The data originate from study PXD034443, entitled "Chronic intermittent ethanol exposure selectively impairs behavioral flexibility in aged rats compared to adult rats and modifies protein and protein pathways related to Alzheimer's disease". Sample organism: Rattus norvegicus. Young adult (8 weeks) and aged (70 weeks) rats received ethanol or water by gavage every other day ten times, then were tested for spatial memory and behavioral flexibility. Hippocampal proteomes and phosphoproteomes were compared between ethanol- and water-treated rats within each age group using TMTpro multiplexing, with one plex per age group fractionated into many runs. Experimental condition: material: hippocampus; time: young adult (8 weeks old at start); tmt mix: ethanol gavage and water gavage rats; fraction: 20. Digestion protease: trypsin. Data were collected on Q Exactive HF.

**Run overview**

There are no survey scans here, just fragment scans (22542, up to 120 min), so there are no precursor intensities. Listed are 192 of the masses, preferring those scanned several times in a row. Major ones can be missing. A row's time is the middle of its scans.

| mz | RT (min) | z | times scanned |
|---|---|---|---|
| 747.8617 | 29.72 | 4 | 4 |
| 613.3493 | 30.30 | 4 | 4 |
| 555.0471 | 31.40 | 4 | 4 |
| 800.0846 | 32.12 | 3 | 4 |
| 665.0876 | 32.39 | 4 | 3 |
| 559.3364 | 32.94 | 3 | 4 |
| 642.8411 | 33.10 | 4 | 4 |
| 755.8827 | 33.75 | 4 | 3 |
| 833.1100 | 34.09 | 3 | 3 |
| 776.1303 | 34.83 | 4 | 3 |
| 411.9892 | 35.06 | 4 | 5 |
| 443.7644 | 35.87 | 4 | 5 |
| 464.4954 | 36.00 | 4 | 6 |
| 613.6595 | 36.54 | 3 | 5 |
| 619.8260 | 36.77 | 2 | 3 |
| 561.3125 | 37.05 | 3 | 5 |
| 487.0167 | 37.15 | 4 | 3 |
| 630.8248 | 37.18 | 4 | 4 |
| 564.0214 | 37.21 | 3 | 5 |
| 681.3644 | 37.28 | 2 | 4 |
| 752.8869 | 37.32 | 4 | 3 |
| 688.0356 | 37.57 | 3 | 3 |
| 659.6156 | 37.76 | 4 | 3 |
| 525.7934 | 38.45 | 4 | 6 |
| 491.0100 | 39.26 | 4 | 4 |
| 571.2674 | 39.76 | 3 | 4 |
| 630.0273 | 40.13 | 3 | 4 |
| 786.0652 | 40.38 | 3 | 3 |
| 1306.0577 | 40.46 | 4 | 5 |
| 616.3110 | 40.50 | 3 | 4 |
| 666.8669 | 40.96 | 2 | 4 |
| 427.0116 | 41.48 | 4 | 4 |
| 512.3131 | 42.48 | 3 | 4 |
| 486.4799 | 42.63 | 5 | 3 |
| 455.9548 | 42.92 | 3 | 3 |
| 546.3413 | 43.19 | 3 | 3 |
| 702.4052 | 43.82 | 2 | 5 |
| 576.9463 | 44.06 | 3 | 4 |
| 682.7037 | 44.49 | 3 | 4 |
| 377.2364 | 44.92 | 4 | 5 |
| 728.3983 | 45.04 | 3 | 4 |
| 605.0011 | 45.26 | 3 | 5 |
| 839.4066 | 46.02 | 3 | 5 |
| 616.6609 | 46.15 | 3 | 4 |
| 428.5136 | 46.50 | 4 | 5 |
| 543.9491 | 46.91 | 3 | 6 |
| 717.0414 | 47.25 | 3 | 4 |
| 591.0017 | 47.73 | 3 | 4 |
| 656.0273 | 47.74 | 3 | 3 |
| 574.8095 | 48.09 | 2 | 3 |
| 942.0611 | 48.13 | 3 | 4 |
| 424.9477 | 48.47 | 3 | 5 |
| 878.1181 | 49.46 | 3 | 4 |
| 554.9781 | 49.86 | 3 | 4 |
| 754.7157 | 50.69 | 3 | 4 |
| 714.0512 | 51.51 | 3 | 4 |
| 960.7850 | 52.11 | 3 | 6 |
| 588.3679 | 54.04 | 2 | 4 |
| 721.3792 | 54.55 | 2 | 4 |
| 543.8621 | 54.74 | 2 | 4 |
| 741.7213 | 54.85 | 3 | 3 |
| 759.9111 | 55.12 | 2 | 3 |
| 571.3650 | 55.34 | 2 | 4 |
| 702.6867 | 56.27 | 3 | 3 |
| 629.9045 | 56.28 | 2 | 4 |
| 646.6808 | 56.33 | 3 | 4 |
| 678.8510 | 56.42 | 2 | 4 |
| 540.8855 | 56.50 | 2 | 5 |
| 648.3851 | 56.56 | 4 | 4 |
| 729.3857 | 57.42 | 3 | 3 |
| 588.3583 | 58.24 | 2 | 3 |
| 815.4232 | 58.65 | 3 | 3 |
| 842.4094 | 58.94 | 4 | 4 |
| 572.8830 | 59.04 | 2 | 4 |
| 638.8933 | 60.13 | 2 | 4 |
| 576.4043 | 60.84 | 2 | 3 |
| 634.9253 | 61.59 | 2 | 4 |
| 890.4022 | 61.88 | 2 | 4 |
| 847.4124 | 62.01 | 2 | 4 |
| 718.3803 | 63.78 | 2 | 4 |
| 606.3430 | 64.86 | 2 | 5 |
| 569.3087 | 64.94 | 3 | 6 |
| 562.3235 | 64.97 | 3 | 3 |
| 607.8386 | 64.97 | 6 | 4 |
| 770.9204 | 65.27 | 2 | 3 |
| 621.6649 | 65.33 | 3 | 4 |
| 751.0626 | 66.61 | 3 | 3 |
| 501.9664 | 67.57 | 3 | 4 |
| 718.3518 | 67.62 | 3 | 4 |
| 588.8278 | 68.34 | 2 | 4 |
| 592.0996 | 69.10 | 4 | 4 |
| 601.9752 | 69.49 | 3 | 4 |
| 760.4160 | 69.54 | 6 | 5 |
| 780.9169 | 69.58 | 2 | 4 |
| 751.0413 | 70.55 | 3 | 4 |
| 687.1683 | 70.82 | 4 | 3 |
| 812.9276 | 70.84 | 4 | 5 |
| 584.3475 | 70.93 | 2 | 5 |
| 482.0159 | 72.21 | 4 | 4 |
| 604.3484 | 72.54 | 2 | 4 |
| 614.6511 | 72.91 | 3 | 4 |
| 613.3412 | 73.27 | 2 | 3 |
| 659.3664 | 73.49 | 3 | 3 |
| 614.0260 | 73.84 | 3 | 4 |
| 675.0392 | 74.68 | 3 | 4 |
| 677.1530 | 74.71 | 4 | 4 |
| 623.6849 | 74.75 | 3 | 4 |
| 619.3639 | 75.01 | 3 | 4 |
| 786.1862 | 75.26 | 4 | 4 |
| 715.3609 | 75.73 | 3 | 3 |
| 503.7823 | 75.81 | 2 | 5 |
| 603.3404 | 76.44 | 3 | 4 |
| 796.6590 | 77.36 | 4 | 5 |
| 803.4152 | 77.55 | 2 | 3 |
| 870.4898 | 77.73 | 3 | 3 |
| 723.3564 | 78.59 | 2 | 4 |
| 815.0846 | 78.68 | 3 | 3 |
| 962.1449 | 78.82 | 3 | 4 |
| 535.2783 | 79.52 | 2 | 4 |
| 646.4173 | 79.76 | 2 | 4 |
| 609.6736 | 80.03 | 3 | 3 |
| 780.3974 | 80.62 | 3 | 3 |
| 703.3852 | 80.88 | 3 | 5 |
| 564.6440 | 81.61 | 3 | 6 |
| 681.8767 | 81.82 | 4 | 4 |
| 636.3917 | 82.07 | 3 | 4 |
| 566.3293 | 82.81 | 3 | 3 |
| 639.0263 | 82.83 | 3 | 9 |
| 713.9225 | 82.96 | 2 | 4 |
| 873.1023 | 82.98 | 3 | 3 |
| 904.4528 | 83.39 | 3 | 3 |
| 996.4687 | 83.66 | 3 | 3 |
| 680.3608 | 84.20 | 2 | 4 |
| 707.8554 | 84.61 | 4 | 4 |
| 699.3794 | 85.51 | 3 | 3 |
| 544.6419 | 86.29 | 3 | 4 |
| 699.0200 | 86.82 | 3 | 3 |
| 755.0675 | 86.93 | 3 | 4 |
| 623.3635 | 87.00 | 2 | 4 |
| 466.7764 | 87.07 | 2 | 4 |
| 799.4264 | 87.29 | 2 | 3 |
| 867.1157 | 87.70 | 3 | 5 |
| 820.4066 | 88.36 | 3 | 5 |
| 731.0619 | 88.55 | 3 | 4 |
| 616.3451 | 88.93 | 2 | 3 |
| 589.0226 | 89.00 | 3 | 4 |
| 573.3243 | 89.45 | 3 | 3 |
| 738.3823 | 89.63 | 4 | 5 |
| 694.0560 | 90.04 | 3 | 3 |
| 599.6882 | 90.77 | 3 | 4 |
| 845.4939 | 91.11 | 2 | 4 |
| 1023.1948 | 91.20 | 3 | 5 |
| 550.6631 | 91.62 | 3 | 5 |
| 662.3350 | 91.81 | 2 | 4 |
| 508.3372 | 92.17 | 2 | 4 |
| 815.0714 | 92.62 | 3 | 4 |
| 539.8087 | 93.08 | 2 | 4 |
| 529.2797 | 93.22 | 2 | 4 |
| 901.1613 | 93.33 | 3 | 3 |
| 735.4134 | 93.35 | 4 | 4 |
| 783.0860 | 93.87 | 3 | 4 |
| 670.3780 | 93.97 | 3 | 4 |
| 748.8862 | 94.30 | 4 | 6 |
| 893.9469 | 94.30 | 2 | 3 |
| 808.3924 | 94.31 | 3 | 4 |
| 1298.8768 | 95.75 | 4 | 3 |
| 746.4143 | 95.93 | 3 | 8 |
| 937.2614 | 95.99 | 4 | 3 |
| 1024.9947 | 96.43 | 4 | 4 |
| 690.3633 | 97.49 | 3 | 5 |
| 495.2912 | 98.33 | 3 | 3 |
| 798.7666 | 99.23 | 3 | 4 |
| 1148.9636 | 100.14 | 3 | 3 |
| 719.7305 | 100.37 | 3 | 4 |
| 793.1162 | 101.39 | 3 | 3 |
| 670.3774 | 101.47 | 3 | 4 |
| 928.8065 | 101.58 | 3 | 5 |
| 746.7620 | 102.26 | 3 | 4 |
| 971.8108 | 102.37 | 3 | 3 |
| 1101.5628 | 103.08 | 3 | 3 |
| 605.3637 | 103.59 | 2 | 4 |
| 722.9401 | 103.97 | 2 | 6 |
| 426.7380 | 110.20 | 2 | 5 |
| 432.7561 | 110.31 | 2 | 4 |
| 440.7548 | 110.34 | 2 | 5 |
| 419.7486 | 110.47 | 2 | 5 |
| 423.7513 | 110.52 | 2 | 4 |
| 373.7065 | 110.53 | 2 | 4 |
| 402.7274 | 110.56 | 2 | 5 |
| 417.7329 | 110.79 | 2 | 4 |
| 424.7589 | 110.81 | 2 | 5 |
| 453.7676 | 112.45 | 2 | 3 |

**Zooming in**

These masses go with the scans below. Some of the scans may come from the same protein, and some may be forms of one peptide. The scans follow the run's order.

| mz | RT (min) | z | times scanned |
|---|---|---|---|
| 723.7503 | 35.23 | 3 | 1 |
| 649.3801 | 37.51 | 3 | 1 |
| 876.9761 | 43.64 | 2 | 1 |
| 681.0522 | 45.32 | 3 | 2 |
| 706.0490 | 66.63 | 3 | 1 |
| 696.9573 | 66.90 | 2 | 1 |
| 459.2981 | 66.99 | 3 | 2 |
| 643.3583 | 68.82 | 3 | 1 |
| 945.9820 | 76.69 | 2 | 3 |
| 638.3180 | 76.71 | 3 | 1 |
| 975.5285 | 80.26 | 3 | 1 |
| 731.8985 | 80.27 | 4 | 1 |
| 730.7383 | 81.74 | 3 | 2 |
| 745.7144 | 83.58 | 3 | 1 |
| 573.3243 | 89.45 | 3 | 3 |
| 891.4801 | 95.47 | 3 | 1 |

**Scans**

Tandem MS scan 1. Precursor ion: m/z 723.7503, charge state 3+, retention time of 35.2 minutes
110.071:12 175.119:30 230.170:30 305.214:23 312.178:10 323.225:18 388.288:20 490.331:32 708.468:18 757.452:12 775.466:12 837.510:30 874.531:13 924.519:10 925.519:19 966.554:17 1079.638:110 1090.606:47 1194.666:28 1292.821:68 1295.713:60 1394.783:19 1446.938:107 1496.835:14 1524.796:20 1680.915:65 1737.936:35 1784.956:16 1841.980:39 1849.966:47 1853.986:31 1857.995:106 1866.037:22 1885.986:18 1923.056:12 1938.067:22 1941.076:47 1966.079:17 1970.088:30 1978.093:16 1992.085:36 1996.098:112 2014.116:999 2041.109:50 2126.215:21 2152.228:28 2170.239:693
Best match: K(+304.21)GPSTVTDLEETK(+304.21)R (confidence 70%) / (+304.21)-KGPSTVTDLEETK(+304.21)R (confidence 20%)
The site of the modification is ambiguous.
Source protein: AP-2 complex subunit alpha-2 (Ap2a2, P18484)
Annotated peaks for the first candidate: 175.119 y1 | 305.214 intact tag | 490.331 b2 | 708.468 y3 | 757.452 b5-H2O | 775.466 b5 | 837.510 y4 | 874.531 b6 | 966.554 y5 | 1079.638 y6 | 1090.606 b8 | 1194.666 y7 | 1295.713 y8 | 1394.783 y9 | 1978.093 b13-NH3

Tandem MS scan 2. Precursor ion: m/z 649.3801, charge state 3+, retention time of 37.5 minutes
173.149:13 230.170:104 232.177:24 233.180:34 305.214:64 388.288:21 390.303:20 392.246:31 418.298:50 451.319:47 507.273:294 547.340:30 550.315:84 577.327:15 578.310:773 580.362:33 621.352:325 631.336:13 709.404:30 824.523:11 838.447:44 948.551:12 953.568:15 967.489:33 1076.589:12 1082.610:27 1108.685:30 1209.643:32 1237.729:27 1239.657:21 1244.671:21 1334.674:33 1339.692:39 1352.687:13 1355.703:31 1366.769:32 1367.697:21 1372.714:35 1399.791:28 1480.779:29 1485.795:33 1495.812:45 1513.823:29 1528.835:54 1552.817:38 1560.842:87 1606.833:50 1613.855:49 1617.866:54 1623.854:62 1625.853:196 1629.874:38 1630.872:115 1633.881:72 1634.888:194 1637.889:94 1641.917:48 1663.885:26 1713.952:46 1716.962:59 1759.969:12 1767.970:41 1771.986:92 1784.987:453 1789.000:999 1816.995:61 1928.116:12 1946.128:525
Best match: (+304.21)-IEK(+304.21)EEEEK(+304.21) (confidence 90%)
Source protein: Golgi resident protein GCP60 (Acbd3, Q7TNY6)
Annotated peaks: 305.214 intact tag | 390.303 a1 | 418.298 b1 | 451.319 y1 | 547.340 b2 | 580.362 y2 | 709.404 y3 | 838.447 y4 | 967.489 y5 | 1108.685 b4 | 1237.729 b5 | 1366.769 b6 | 1399.791 y6 | 1495.812 b7 | 1528.835 y7 | 1946.128 prec

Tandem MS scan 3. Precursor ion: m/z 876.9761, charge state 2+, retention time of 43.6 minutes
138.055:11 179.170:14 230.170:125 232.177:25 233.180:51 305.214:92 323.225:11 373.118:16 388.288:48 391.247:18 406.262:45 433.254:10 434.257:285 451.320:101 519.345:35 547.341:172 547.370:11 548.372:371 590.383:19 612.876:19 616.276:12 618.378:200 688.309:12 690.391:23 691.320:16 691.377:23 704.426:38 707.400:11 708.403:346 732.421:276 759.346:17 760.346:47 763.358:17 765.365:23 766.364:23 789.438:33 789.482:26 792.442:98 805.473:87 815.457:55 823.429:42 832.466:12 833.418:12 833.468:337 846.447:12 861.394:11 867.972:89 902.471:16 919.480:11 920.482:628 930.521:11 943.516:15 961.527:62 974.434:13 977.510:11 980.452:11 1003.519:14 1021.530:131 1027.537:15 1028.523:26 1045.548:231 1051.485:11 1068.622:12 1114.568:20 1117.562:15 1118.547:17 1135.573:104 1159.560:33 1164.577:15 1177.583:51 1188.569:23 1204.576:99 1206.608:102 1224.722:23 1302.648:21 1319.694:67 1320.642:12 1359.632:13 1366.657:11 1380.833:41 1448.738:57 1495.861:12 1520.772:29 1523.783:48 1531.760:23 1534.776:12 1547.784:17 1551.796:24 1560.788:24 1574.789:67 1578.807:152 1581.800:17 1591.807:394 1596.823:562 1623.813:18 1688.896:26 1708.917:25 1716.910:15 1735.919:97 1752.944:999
Best match: (+304.21)-ELANTPDC(+57.02)PK(+304.21) (confidence 99%)
Source protein: Phosphatidylinositol transfer protein beta isoform (Pitpnb, P53812)
Annotated peaks: 305.214 intact tag | 373.118 int. PDC(+57.02) | 406.262 a1 | 434.257 b1 | 451.320 y1 | 519.345 a2 | 547.341 b2 | 548.372 y2 | 590.383 a3 | 618.378 b3 | 690.391 y3-H2O | 691.377 y3-NH3 | 704.426 a4 | 708.403 y3 | 732.421 b4 | 805.473 a5 | 815.457 b5-H2O | 823.429 y4 | 833.468 b5 | 867.972 prec-H2O^2+ | 902.471 y5-H2O | 920.482 y5 | 930.521 b6 | 1003.519 y6-H2O | 1021.530 y6 | 1027.537 b7-H2O | 1028.523 b7-NH3 | 1045.548 b7 | 1117.562 y7-H2O | 1118.547 y7-NH3 | 1135.573 y7 | 1206.608 y8 | 1319.694 y9 | 1752.944 prec

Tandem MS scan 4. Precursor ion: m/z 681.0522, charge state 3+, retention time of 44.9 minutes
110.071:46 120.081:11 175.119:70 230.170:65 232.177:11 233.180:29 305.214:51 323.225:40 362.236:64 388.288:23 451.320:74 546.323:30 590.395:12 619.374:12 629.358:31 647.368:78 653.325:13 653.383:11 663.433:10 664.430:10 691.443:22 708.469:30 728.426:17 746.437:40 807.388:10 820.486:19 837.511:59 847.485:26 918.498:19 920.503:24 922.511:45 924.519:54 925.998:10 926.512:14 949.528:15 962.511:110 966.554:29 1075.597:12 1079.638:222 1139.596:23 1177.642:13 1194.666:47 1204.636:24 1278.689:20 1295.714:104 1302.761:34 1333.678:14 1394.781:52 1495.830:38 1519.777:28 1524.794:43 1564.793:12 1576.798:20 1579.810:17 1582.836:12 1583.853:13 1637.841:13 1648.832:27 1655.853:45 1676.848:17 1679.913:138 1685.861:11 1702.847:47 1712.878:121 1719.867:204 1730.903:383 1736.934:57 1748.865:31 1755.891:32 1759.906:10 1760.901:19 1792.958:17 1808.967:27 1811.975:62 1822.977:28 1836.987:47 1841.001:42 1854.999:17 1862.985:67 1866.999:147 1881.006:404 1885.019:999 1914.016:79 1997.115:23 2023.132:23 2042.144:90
Best match: (+304.21)-GPSTVTDLEETK(+304.21)R (confidence 99%)
Source protein: AP-2 complex subunit alpha-2 (Ap2a2, P18484)
Annotated peaks: 175.119 y1 | 305.214 intact tag | 362.236 b1 | 546.323 b3 | 590.395 y2-NH3 | 619.374 a4 | 629.358 b4-H2O | 647.368 b4 | 691.443 y3-NH3 | 708.469 y3 | 728.426 b5-H2O | 746.437 b5 | 820.486 y4-NH3 | 837.511 y4 | 847.485 b6 | 949.528 y5-NH3 | 962.511 b7 | 966.554 y5 | 1075.597 b8 | 1079.638 y6 | 1177.642 y7-NH3 | 1194.666 y7 | 1204.636 b9 | 1278.689 y8-NH3 | 1295.714 y8 | 1333.678 b10 | 1394.781 y9 | 1495.830 y10 | 1679.913 y12

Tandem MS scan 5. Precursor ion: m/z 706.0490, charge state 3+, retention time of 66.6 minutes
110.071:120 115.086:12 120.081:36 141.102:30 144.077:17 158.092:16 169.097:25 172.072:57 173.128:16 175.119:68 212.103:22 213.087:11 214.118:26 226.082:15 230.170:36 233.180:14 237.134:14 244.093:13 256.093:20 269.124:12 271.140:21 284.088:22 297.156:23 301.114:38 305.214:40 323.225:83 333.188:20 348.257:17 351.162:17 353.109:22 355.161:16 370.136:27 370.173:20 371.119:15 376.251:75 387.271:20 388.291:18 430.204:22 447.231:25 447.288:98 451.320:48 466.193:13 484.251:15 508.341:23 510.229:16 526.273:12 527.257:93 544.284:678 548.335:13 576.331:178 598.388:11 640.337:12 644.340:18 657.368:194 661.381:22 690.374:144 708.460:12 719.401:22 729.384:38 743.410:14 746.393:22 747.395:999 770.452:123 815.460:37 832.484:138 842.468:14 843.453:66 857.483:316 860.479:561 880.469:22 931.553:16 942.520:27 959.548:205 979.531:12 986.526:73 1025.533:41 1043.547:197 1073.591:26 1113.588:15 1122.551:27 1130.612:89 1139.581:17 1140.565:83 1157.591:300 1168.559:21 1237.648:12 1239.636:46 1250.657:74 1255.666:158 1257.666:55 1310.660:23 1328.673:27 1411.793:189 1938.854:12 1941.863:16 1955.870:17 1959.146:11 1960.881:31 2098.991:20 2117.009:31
Best match: (+304.21)-AAENGLVNGESLIPNGTR (confidence 99%)
Source protein: Actin-histidine N-methyltransferase (Setd3, G3V6U9)
Annotated peaks: 144.077 int. NG-CO | 158.092 y1-NH3 | 172.072 int. NG | 175.119 y1 | 212.103 int. PN | 214.118 int. VN | 226.082 int. EN-H2O | 244.093 int. EN | 269.124 int. PNG | 271.140 int. VNG | 301.114 int. ENG | 305.214 intact tag | 333.188 y3 | 348.257 a1 | 370.173 int. PNGT | 376.251 b1 | 430.204 y4-NH3 | 447.231 y4 | 447.288 b2 | 526.273 y5-H2O | 527.257 y5-NH3 | 544.284 y5 | 548.335 a3 | 576.331 b3 | 640.337 y6-NH3 | 657.368 y6 | 690.374 b4 | 719.401 a5 | 729.384 b5-H2O | 747.395 b5 | 770.452 y7 | 832.484 a6 | 842.468 b6-H2O | 843.453 b6-NH3 | 857.483 y8 | 860.479 b6 | 931.553 a7 | 942.520 b7-NH3 | 959.548 b7 | 986.526 y9 | 1025.533 y10-H2O | 1043.547 y10 | 1073.591 b8 | 1113.588 b9-NH3 | 1130.612 b9 | 1139.581 y11-H2O | 1140.565 y11-NH3 | 1157.591 y11 | 1239.636 y12-NH3 | 1328.673 b11-H2O

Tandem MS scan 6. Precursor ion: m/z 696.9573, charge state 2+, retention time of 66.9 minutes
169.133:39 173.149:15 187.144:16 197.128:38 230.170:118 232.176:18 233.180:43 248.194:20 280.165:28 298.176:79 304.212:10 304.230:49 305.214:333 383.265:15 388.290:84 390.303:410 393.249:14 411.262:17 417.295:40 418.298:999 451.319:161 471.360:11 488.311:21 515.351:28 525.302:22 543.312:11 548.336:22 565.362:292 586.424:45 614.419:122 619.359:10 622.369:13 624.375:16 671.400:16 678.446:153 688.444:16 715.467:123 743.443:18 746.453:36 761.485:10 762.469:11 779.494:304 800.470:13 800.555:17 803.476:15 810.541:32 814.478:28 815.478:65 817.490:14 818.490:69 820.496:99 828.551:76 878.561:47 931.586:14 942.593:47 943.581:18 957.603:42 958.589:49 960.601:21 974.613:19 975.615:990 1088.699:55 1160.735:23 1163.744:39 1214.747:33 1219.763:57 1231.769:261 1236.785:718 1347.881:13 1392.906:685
Best match: (+304.21)-LPVTINK(+304.21) (confidence 99%)
Source protein: a variant or close relative of AP-2 complex subunit alpha-2 (Ap2a2, P18484)
Annotated peaks: 169.133 int. PV-CO | 197.128 int. PV | 280.165 int. PVT-H2O | 298.176 int. PVT | 305.214 intact tag | 390.303 a1 | 411.262 int. PVTI | 418.298 b1 | 451.319 y1 | 488.311 y6^2+ | 515.351 b2 | 525.302 int. PVTIN | 548.336 y2-NH3 | 565.362 y2 | 586.424 a3 | 614.419 b3 | 678.446 y3 | 688.444 prec-NH3^2+ | 715.467 b4 | 761.485 y4-H2O | 762.469 y4-NH3 | 779.494 y4 | 800.555 a5 | 810.541 b5-H2O | 828.551 b5 | 878.561 y5 | 942.593 b6 | 957.603 y6-H2O | 958.589 y6-NH3 | 975.615 y6 | 1392.906 prec

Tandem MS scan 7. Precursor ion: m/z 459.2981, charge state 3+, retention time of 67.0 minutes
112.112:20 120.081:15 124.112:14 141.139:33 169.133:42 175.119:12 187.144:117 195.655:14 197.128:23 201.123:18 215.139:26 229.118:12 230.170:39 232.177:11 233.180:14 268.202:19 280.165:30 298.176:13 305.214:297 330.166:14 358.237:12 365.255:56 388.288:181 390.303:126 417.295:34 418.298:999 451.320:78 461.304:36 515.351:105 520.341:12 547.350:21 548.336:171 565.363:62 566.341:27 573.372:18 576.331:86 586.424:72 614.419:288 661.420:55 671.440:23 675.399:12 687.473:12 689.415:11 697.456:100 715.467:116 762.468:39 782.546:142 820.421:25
Against scan 6, the neutral mass is about 17.03 Da lighter. The peaks in common include scan 6's b1, b2, b3, b4 and y1. Moved by the same mass: scan 6's y2 to 548.336, y3 to 661.420, y4 to 762.468.
Best match: (+304.21)-LPVTIN(-17.03)K(+304.21) (confidence 60%)
Source protein: a variant or close relative of AP-2 complex subunit alpha-2 (Ap2a2, P18484), if the peptide is right
Annotated peaks: 169.133 int. PV-CO | 187.144 int. TI-CO | 197.128 int. PV | 201.123 int. VT | 215.139 int. TI | 280.165 int. PVT-H2O | 298.176 int. PVT | 305.214 intact tag | 390.303 a1 | 418.298 b1 | 451.320 y1 | 515.351 b2 | 548.336 y2 | 586.424 a3 | 614.419 b3 | 661.420 y3 | 687.473 a4 | 697.456 b4-H2O | 715.467 b4 | 762.468 y4

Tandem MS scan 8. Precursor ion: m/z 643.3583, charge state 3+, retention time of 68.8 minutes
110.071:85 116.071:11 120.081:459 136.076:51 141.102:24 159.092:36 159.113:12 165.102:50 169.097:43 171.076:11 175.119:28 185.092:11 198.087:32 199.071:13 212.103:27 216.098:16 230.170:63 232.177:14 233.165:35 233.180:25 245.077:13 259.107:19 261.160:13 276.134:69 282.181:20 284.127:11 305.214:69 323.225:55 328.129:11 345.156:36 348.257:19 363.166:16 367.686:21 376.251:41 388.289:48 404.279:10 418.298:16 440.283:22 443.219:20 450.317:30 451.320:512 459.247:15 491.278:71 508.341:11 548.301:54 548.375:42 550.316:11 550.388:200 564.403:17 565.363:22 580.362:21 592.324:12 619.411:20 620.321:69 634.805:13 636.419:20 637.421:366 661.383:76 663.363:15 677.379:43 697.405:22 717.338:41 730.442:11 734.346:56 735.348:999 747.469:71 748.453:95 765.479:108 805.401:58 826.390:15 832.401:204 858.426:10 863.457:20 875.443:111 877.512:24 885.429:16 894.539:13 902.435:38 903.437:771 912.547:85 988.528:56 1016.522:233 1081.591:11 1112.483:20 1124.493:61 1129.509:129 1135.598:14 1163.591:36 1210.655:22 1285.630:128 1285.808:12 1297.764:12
Best match: (+304.21)-ADEDPALFQSVK(+304.21) (confidence 99%)
Source protein: Phosphatidylinositol transfer protein beta isoform (Pitpnb, P53812)
Annotated peaks: 120.081 imm F | 141.102 int. PA-CO | 169.097 int. PA | 198.087 int. QS-H2O | 216.098 int. QS | 233.165 int. LF-CO | 245.077 int. DE | 261.160 int. LF | 276.134 int. FQ | 282.181 int. PAL | 284.127 int. DPA | 305.214 intact tag | 345.156 int. FQS-H2O | 348.257 a1 | 363.166 int. FQS | 376.251 b1 | 451.320 y1 | 491.278 b2 | 550.388 y2 | 592.324 a3 | 619.411 y3-H2O | 620.321 b3 | 637.421 y3 | 717.338 b4-H2O | 735.348 b4 | 747.469 y4-H2O | 748.453 y4-NH3 | 765.479 y4 | 832.401 b5 | 875.443 a6 | 885.429 b6-H2O | 894.539 y5-H2O | 903.437 b6 | 912.547 y5 | 988.528 a7 | 1016.522 b7 | 1135.598 a8 | 1163.591 b8

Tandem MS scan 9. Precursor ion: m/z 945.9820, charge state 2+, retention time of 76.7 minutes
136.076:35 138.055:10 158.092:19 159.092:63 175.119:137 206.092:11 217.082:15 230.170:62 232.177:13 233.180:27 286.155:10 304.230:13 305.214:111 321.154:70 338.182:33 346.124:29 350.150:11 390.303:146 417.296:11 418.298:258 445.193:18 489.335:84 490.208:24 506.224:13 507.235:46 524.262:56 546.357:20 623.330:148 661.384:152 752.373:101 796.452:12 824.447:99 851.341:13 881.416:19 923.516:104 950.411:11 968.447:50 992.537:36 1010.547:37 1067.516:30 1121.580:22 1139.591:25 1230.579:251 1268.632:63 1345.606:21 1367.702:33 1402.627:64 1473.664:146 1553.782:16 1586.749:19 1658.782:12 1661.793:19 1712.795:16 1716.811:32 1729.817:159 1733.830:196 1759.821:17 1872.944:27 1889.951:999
Best match: (+304.21)-IAGDYVSEEVWYR (confidence 99%)
Source protein: AP-2 complex subunit alpha-2 (Ap2a2, P18484)
Annotated peaks: 136.076 imm Y | 158.092 y1-NH3 | 159.092 imm W | 175.119 y1 | 217.082 int. SE | 286.155 int. VW | 305.214 intact tag | 321.154 y2-NH3 | 338.182 y2 | 346.124 int. SEE | 350.150 int. WY | 390.303 a1 | 418.298 b1 | 445.193 int. VSEE | 489.335 b2 | 507.235 y3-NH3 | 524.262 y3 | 546.357 b3 | 623.330 y4 | 661.384 b4 | 752.373 y5 | 796.452 a5 | 824.447 b5 | 881.416 y6 | 923.516 b6 | 968.447 y7 | 992.537 b7-H2O | 1010.547 b7 | 1067.516 y8 | 1121.580 b8-H2O | 1139.591 b8 | 1230.579 y9 | 1268.632 b9 | 1345.606 y10 | 1367.702 b10 | 1402.627 y11 | 1473.664 y12 | 1553.782 b11

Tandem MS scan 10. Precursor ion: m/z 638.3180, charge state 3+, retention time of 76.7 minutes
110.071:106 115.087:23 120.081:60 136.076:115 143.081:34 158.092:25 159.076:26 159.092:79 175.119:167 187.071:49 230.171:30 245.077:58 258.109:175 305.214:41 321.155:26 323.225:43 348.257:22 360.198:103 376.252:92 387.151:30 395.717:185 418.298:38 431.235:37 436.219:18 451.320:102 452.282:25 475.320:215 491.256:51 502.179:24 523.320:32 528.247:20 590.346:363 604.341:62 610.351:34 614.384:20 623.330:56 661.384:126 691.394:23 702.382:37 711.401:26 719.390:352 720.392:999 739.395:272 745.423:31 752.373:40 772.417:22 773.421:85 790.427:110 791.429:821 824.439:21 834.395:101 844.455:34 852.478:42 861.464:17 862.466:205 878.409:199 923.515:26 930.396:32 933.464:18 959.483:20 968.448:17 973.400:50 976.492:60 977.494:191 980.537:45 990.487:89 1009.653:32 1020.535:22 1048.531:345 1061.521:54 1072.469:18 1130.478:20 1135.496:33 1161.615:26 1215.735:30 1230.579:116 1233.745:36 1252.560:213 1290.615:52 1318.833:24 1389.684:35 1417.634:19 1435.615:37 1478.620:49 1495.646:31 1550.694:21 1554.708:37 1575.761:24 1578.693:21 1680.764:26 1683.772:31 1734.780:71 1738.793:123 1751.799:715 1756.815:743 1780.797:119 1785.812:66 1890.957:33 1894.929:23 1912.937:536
Best match: (+304.21)-IAGDYVSEEVWYR, carrying a sodium ion in place of a proton (+21.982 Da) at an undetermined site (confidence 40%)
Source protein: AP-2 complex subunit alpha-2 (Ap2a2, P18484), if the peptide is right
Annotated peaks: 136.076 imm Y | 158.092 y1-NH3 | 159.092 imm W | 175.119 y1 | 305.214 intact tag | 321.155 y2-NH3 | 418.298 b1 | 623.330 y4 | 661.384 b4 | 752.373 y5 | 923.515 b6 | 973.400 y7-NH3 | 1072.469 y8-NH3 | 1252.560 y9 | 1290.615 b9 | 1389.684 b10 | 1478.620 y12-NH3 | 1495.646 y12 | 1575.761 b11 | 1912.937 prec

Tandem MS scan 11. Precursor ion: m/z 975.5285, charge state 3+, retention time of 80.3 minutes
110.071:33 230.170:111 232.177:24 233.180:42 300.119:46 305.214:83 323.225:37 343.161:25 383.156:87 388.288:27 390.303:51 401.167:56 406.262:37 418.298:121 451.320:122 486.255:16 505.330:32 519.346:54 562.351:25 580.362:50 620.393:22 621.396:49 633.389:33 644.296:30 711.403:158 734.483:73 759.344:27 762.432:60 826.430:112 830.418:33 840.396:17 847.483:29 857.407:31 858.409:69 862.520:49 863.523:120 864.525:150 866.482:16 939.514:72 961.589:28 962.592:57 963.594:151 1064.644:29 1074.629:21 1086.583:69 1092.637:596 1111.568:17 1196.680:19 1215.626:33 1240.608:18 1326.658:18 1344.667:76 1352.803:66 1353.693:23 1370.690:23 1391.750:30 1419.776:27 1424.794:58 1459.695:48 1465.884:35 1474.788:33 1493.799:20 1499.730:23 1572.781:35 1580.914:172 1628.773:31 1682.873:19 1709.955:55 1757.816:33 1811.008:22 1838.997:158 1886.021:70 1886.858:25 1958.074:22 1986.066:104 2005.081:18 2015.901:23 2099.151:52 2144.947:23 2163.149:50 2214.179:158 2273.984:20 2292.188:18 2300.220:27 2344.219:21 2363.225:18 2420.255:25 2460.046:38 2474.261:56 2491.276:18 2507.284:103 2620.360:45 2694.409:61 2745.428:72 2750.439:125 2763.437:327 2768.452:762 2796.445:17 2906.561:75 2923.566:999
Best match: (+304.21)-ISGAEGTK(+304.21)LDEEFLDMEK(+304.21) (confidence 99%)
Source protein: Endophilin-A3 (Sh3gl3, O35180)
Annotated peaks: 305.214 intact tag | 390.303 a1 | 418.298 b1 | 451.320 y1 | 505.330 b2 | 562.351 b3 | 580.362 y2 | 633.389 b4 | 711.403 y3 | 762.432 b5 | 826.430 y4 | 939.514 y5 | 1086.583 y6 | 1215.626 y7 | 1326.658 y8-H2O | 1344.667 y8 | 1352.803 b8 | 1459.695 y9 | 1465.884 b9 | 1572.781 y10 | 1580.914 b10 | 1709.955 b11 | 1811.008 a12 | 1838.997 b12 | 1958.074 a13 | 1986.066 b13 | 2005.081 y11 | 2099.151 b14 | 2163.149 y13 | 2214.179 b15 | 2292.188 y14 | 2363.225 y15 | 2420.255 y16 | 2474.261 b17 | 2507.284 y17

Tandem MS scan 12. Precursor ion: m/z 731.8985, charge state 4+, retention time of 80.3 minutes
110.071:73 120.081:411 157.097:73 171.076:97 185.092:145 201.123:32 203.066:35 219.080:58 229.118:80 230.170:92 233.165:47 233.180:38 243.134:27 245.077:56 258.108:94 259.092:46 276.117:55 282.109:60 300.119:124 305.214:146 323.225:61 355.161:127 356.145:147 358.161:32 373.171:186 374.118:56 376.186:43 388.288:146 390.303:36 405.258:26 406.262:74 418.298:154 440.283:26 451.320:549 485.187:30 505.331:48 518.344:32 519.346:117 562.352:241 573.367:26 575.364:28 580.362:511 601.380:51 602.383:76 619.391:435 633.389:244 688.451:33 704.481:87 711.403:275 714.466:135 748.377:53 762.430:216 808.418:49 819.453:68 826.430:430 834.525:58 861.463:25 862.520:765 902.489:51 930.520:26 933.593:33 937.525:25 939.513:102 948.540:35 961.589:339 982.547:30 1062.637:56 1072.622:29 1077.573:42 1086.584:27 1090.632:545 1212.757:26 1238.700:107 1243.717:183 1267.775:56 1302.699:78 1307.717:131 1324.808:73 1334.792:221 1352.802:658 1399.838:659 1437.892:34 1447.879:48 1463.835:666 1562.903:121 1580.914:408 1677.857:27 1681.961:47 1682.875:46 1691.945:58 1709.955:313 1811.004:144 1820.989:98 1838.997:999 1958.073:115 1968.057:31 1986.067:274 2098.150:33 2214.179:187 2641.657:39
Same neutral mass as scan 11, in a different charge state and at about the same time. The peaks in common include that scan's b13, b15, y1, y2, y3, y4, y5 and y6.
Best match: (+304.21)-ISGAEGTK(+304.21)LDEEFLDMEK(+304.21) (confidence 99%)
Source protein: Endophilin-A3 (Sh3gl3, O35180)
Annotated peaks: 120.081 imm F | 201.123 int. LD-CO | 229.118 int. LD | 245.077 int. DE | 258.108 int. GAE | 259.092 int. EE | 305.214 intact tag | 358.161 int. LDE | 374.118 int. DEE | 376.186 int. FLD | 390.303 a1 | 418.298 b1 | 451.320 y1 | 505.331 b2 | 562.352 b3 | 580.362 y2 | 633.389 b4 | 711.403 y3 | 762.430 b5 | 808.418 y4-H2O | 819.453 b6 | 826.430 y4 | 902.489 b7-H2O | 939.513 y5 | 1086.584 y6 | 1324.808 a8 | 1334.792 b8-H2O | 1352.802 b8 | 1447.879 b9-H2O | 1562.903 b10-H2O | 1580.914 b10 | 1681.961 a11 | 1691.945 b11-H2O | 1709.955 b11 | 1811.004 a12 | 1820.989 b12-H2O | 1838.997 b12 | 1958.073 a13 | 1968.057 b13-H2O | 1986.067 b13 | 2214.179 b15

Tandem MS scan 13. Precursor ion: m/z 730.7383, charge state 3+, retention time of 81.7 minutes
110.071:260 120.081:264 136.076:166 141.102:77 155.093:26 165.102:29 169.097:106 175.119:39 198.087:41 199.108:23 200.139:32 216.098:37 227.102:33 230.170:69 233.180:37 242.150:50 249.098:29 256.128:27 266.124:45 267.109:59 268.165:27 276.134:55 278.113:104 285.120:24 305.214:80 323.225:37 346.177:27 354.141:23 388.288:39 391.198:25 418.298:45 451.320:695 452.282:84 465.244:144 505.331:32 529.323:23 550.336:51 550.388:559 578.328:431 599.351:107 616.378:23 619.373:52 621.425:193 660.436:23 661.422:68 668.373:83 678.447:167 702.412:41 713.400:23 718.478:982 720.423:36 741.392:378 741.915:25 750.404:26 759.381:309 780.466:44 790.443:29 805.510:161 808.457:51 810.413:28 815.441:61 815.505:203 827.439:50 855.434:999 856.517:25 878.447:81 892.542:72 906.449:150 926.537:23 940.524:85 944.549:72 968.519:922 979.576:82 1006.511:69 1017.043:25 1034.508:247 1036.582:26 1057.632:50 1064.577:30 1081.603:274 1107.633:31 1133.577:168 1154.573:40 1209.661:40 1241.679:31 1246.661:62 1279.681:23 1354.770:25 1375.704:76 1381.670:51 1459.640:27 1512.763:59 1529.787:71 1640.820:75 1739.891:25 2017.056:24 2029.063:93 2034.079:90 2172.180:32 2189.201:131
Best match: (+304.21)-FFC(+57.02)FQVLEHQVK(+304.21) (confidence 99%)
Source protein: Exportin-T (Xpot, A0A8I5ZT11)
Annotated peaks: 110.071 imm H | 120.081 imm F | 305.214 intact tag | 451.320 y1 | 452.282 b1 | 529.323 y6^2+ | 550.388 y2 | 599.351 b2 | 660.436 y3-H2O | 661.422 y3-NH3 | 678.447 y3 | 759.381 b3 | 815.505 y4 | 906.449 b4 | 926.537 y5-H2O | 944.549 y5 | 1006.511 a5 | 1034.508 b5 | 1057.632 y6 | 1133.577 b6 | 1246.661 b7 | 1375.704 b8 | 1512.763 b9 | 1640.820 b10 | 1739.891 b11
Another precursor seems to contribute: (+304.21)-C(+57.02)IYNLLQSSSPAVK(+304.21) (3+, m/z 730.08): 578.328 b2 | 621.425 y3 | 718.478 y4 | 741.392 b3 | 805.510 y5 | 855.434 b4 | 892.542 y6 | 968.519 b5 | 979.576 y7 | 1081.603 b6 | 1107.633 y8 | 1209.661 b7

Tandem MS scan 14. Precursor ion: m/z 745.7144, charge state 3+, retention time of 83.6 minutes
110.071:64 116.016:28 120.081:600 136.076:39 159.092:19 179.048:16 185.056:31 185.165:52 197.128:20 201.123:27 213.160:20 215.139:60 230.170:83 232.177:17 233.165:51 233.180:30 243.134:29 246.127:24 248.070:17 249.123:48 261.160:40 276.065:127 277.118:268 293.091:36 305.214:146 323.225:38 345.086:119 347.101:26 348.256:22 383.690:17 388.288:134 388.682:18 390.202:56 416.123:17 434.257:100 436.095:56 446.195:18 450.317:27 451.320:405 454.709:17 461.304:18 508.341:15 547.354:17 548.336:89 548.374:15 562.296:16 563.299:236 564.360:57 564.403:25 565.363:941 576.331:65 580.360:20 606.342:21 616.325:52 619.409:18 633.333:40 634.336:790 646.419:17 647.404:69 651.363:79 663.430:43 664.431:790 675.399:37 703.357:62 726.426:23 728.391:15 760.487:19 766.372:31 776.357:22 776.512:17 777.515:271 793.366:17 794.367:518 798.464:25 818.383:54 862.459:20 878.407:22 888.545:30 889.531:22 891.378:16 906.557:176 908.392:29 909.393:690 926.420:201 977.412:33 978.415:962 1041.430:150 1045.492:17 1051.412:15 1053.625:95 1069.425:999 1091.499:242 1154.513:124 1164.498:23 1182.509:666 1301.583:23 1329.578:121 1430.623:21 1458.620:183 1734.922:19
Best match: (+304.21)-EEAC(+57.02)DC(+57.02)LFEIVNK(+304.21) (confidence 99%)
Source protein: Exportin-T (Xpot, A0A8I5ZT11)
Annotated peaks: 120.081 imm F | 185.165 int. IV-CO | 213.160 int. IV | 215.139 int. EI-CO | 233.165 int. LF-CO | 243.134 int. EI | 248.070 int. C(+57.02)D-CO | 249.123 int. FE-CO | 261.160 int. LF | 276.065 int. C(+57.02)D | 277.118 int. FE | 305.214 intact tag | 347.101 int. AC(+57.02)D | 390.202 int. LFE | 434.257 b1 | 436.095 int. C(+57.02)DC(+57.02) | 451.320 y1 | 547.354 y2-H2O | 548.336 y2-NH3 | 563.299 b2 | 565.363 y2 | 606.342 a3 | 616.325 b3-H2O | 634.336 b3 | 646.419 y3-H2O | 647.404 y3-NH3 | 664.431 y3 | 760.487 y4-NH3 | 766.372 a4 | 776.357 b4-H2O | 777.515 y4 | 794.367 b4 | 888.545 y5-H2O | 889.531 y5-NH3 | 891.378 b5-H2O | 906.557 y5 | 909.393 b5 | 1041.430 a6 | 1051.412 b6-H2O | 1053.625 y6 | 1069.425 b6 | 1154.513 a7 | 1164.498 b7-H2O | 1182.509 b7 | 1301.583 a8 | 1329.578 b8 | 1430.623 a9 | 1458.620 b9

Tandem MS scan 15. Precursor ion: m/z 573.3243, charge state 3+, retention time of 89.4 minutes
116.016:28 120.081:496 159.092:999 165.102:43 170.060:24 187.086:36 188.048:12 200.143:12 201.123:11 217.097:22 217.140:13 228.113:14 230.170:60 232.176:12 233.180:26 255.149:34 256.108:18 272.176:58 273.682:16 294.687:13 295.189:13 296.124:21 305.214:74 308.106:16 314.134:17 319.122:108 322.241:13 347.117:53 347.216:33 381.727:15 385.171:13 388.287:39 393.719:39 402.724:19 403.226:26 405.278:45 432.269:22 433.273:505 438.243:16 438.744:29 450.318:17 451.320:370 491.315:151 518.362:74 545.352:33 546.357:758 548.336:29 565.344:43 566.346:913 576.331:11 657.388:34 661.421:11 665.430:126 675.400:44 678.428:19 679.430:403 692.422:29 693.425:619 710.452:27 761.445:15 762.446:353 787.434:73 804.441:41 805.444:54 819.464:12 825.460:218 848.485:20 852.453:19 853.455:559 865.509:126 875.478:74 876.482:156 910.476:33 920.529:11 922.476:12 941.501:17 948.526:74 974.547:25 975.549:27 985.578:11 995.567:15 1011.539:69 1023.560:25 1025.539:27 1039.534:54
Best match: (+304.21)-QLFC(+57.02)WIDK(+304.21) (confidence 50%) / (+304.21)-QLFC(+57.02)WLDK(+304.21) (confidence 50%)
The I/L forms fit the peaks equally well.
Source protein: Phosphatidylinositol transfer protein beta isoform (Pitpnb, P53812) (or a close relative)
Annotated peaks for the first candidate: 120.081 imm F | 159.092 imm W | 305.214 intact tag | 308.106 int. FC(+57.02) | 319.122 int. C(+57.02)W-CO | 347.117 int. C(+57.02)W | 405.278 a1 | 433.273 b1 | 451.320 y1 | 518.362 a2 | 546.357 b2 | 548.336 y2-H2O | 566.346 y2 | 661.421 y3-H2O | 665.430 a3 | 679.430 y3 | 693.425 b3 | 825.460 a4 | 848.485 y4-NH3 | 853.455 b4 | 865.509 y4 | 1011.539 a5 | 1025.539 y5 | 1039.534 b5

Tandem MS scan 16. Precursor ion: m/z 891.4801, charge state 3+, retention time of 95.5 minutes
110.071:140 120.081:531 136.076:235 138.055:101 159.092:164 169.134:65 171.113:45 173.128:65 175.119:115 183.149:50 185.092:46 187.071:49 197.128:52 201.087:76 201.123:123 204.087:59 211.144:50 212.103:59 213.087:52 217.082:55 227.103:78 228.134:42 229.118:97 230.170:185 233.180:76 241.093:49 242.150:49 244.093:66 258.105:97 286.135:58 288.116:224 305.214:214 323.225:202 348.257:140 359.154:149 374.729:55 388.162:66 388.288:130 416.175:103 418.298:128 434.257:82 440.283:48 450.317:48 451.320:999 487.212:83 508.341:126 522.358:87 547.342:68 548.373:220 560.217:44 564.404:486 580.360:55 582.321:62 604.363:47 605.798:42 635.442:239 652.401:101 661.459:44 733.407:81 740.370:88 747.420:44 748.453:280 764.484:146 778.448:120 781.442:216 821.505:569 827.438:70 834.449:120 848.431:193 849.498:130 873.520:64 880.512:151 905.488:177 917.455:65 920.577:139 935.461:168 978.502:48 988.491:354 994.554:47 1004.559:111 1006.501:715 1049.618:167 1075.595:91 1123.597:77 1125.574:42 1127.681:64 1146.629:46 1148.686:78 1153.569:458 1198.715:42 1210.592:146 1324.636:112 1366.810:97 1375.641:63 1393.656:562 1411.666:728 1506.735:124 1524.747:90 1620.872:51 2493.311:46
Best match: (+304.21)-ELGEDSAFGNSLVEVGEALK(+304.21) (confidence 99%)
Source protein: Endophilin-A3 (Sh3gl3, O35180)
Annotated peaks: 120.081 imm F | 171.113 int. LG | 173.128 int. SL-CO | 187.071 int. GE | 201.087 int. EA | 201.123 int. SL | 229.118 int. VE | 305.214 intact tag | 434.257 b1 | 451.320 y1 | 547.342 b2 | 564.404 y2 | 604.363 b3 | 635.442 y3 | 733.407 b4 | 764.484 y4 | 821.505 y5 | 848.431 b5 | 917.455 b6-H2O | 920.577 y6 | 935.461 b6 | 978.502 a7 | 988.491 b7-H2O | 1006.501 b7 | 1049.618 y7 | 1125.574 a8 | 1148.686 y8 | 1153.569 b8 | 1210.592 b9 | 1324.636 b10 | 1393.656 b11-H2O | 1411.666 b11 | 1506.735 b12-H2O | 1524.747 b12

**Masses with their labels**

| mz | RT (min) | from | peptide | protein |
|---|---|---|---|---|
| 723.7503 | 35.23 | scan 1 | K(+304.21)GPSTVTDLEETK(+304.21)R (site uncertain) | Ap2a2 |
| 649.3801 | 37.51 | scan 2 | (+304.21)-IEK(+304.21)EEEEK(+304.21) | Acbd3 |
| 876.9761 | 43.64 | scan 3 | (+304.21)-ELANTPDC(+57.02)PK(+304.21) | Pitpnb |
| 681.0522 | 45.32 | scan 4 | (+304.21)-GPSTVTDLEETK(+304.21)R | Ap2a2 |
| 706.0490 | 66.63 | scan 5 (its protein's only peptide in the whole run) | (+304.21)-AAENGLVNGESLIPNGTR | Setd3 (rests on one peptide) |
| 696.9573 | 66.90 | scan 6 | (+304.21)-LPVTINK(+304.21) | a variant or close relative of Ap2a2 |
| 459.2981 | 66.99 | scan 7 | (+304.21)-LPVTIN(-17.03)K(+304.21) (uncertain) | a variant or close relative of Ap2a2, if the peptide is right |
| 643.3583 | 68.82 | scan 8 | (+304.21)-ADEDPALFQSVK(+304.21) | Pitpnb |
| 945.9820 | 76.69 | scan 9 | (+304.21)-IAGDYVSEEVWYR | Ap2a2 |
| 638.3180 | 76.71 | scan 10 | (+304.21)-IAGDYVSEEVWYR and a sodium ion in place of a proton (+21.982 Da), position not fixed by the fragments (only a guess) | Ap2a2, if the peptide is right |
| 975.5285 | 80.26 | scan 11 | (+304.21)-ISGAEGTK(+304.21)LDEEFLDMEK(+304.21) | Sh3gl3 |
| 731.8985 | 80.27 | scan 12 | (+304.21)-ISGAEGTK(+304.21)LDEEFLDMEK(+304.21) | Sh3gl3 |
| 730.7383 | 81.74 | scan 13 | (+304.21)-FFC(+57.02)FQVLEHQVK(+304.21) | Xpot |
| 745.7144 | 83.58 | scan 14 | (+304.21)-EEAC(+57.02)DC(+57.02)LFEIVNK(+304.21) | Xpot |
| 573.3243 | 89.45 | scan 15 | (+304.21)-QLFC(+57.02)WIDK(+304.21) (I or L uncertain) | Pitpnb (or a close relative) |
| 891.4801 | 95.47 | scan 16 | (+304.21)-ELGEDSAFGNSLVEVGEALK(+304.21) | Sh3gl3 |

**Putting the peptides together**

- Scans 1, 4, 6 and 9: 4 peptides of AP-2 complex subunit alpha-2 (Ap2a2, P18484) or of its close relatives. Scans 7 and 10 may belong here too.
- Scans 3, 8 and 15: 3 peptides of Phosphatidylinositol transfer protein beta isoform (Pitpnb, P53812). These scans cover residues 156-167, 180-189 and 227-234 of its 271 residues. 1 of the peptides could also come from a close relative.
- Scans 11, 12 and 16: 2 peptides of Endophilin-A3 (Sh3gl3, O35180). These scans cover residues 21-38 and 103-122 of its 347 residues.
- Scans 13 and 14: 2 peptides of Exportin-T (Xpot, A0A8I5ZT11). These scans cover residues 54-65 and 241-253 of its 962 residues.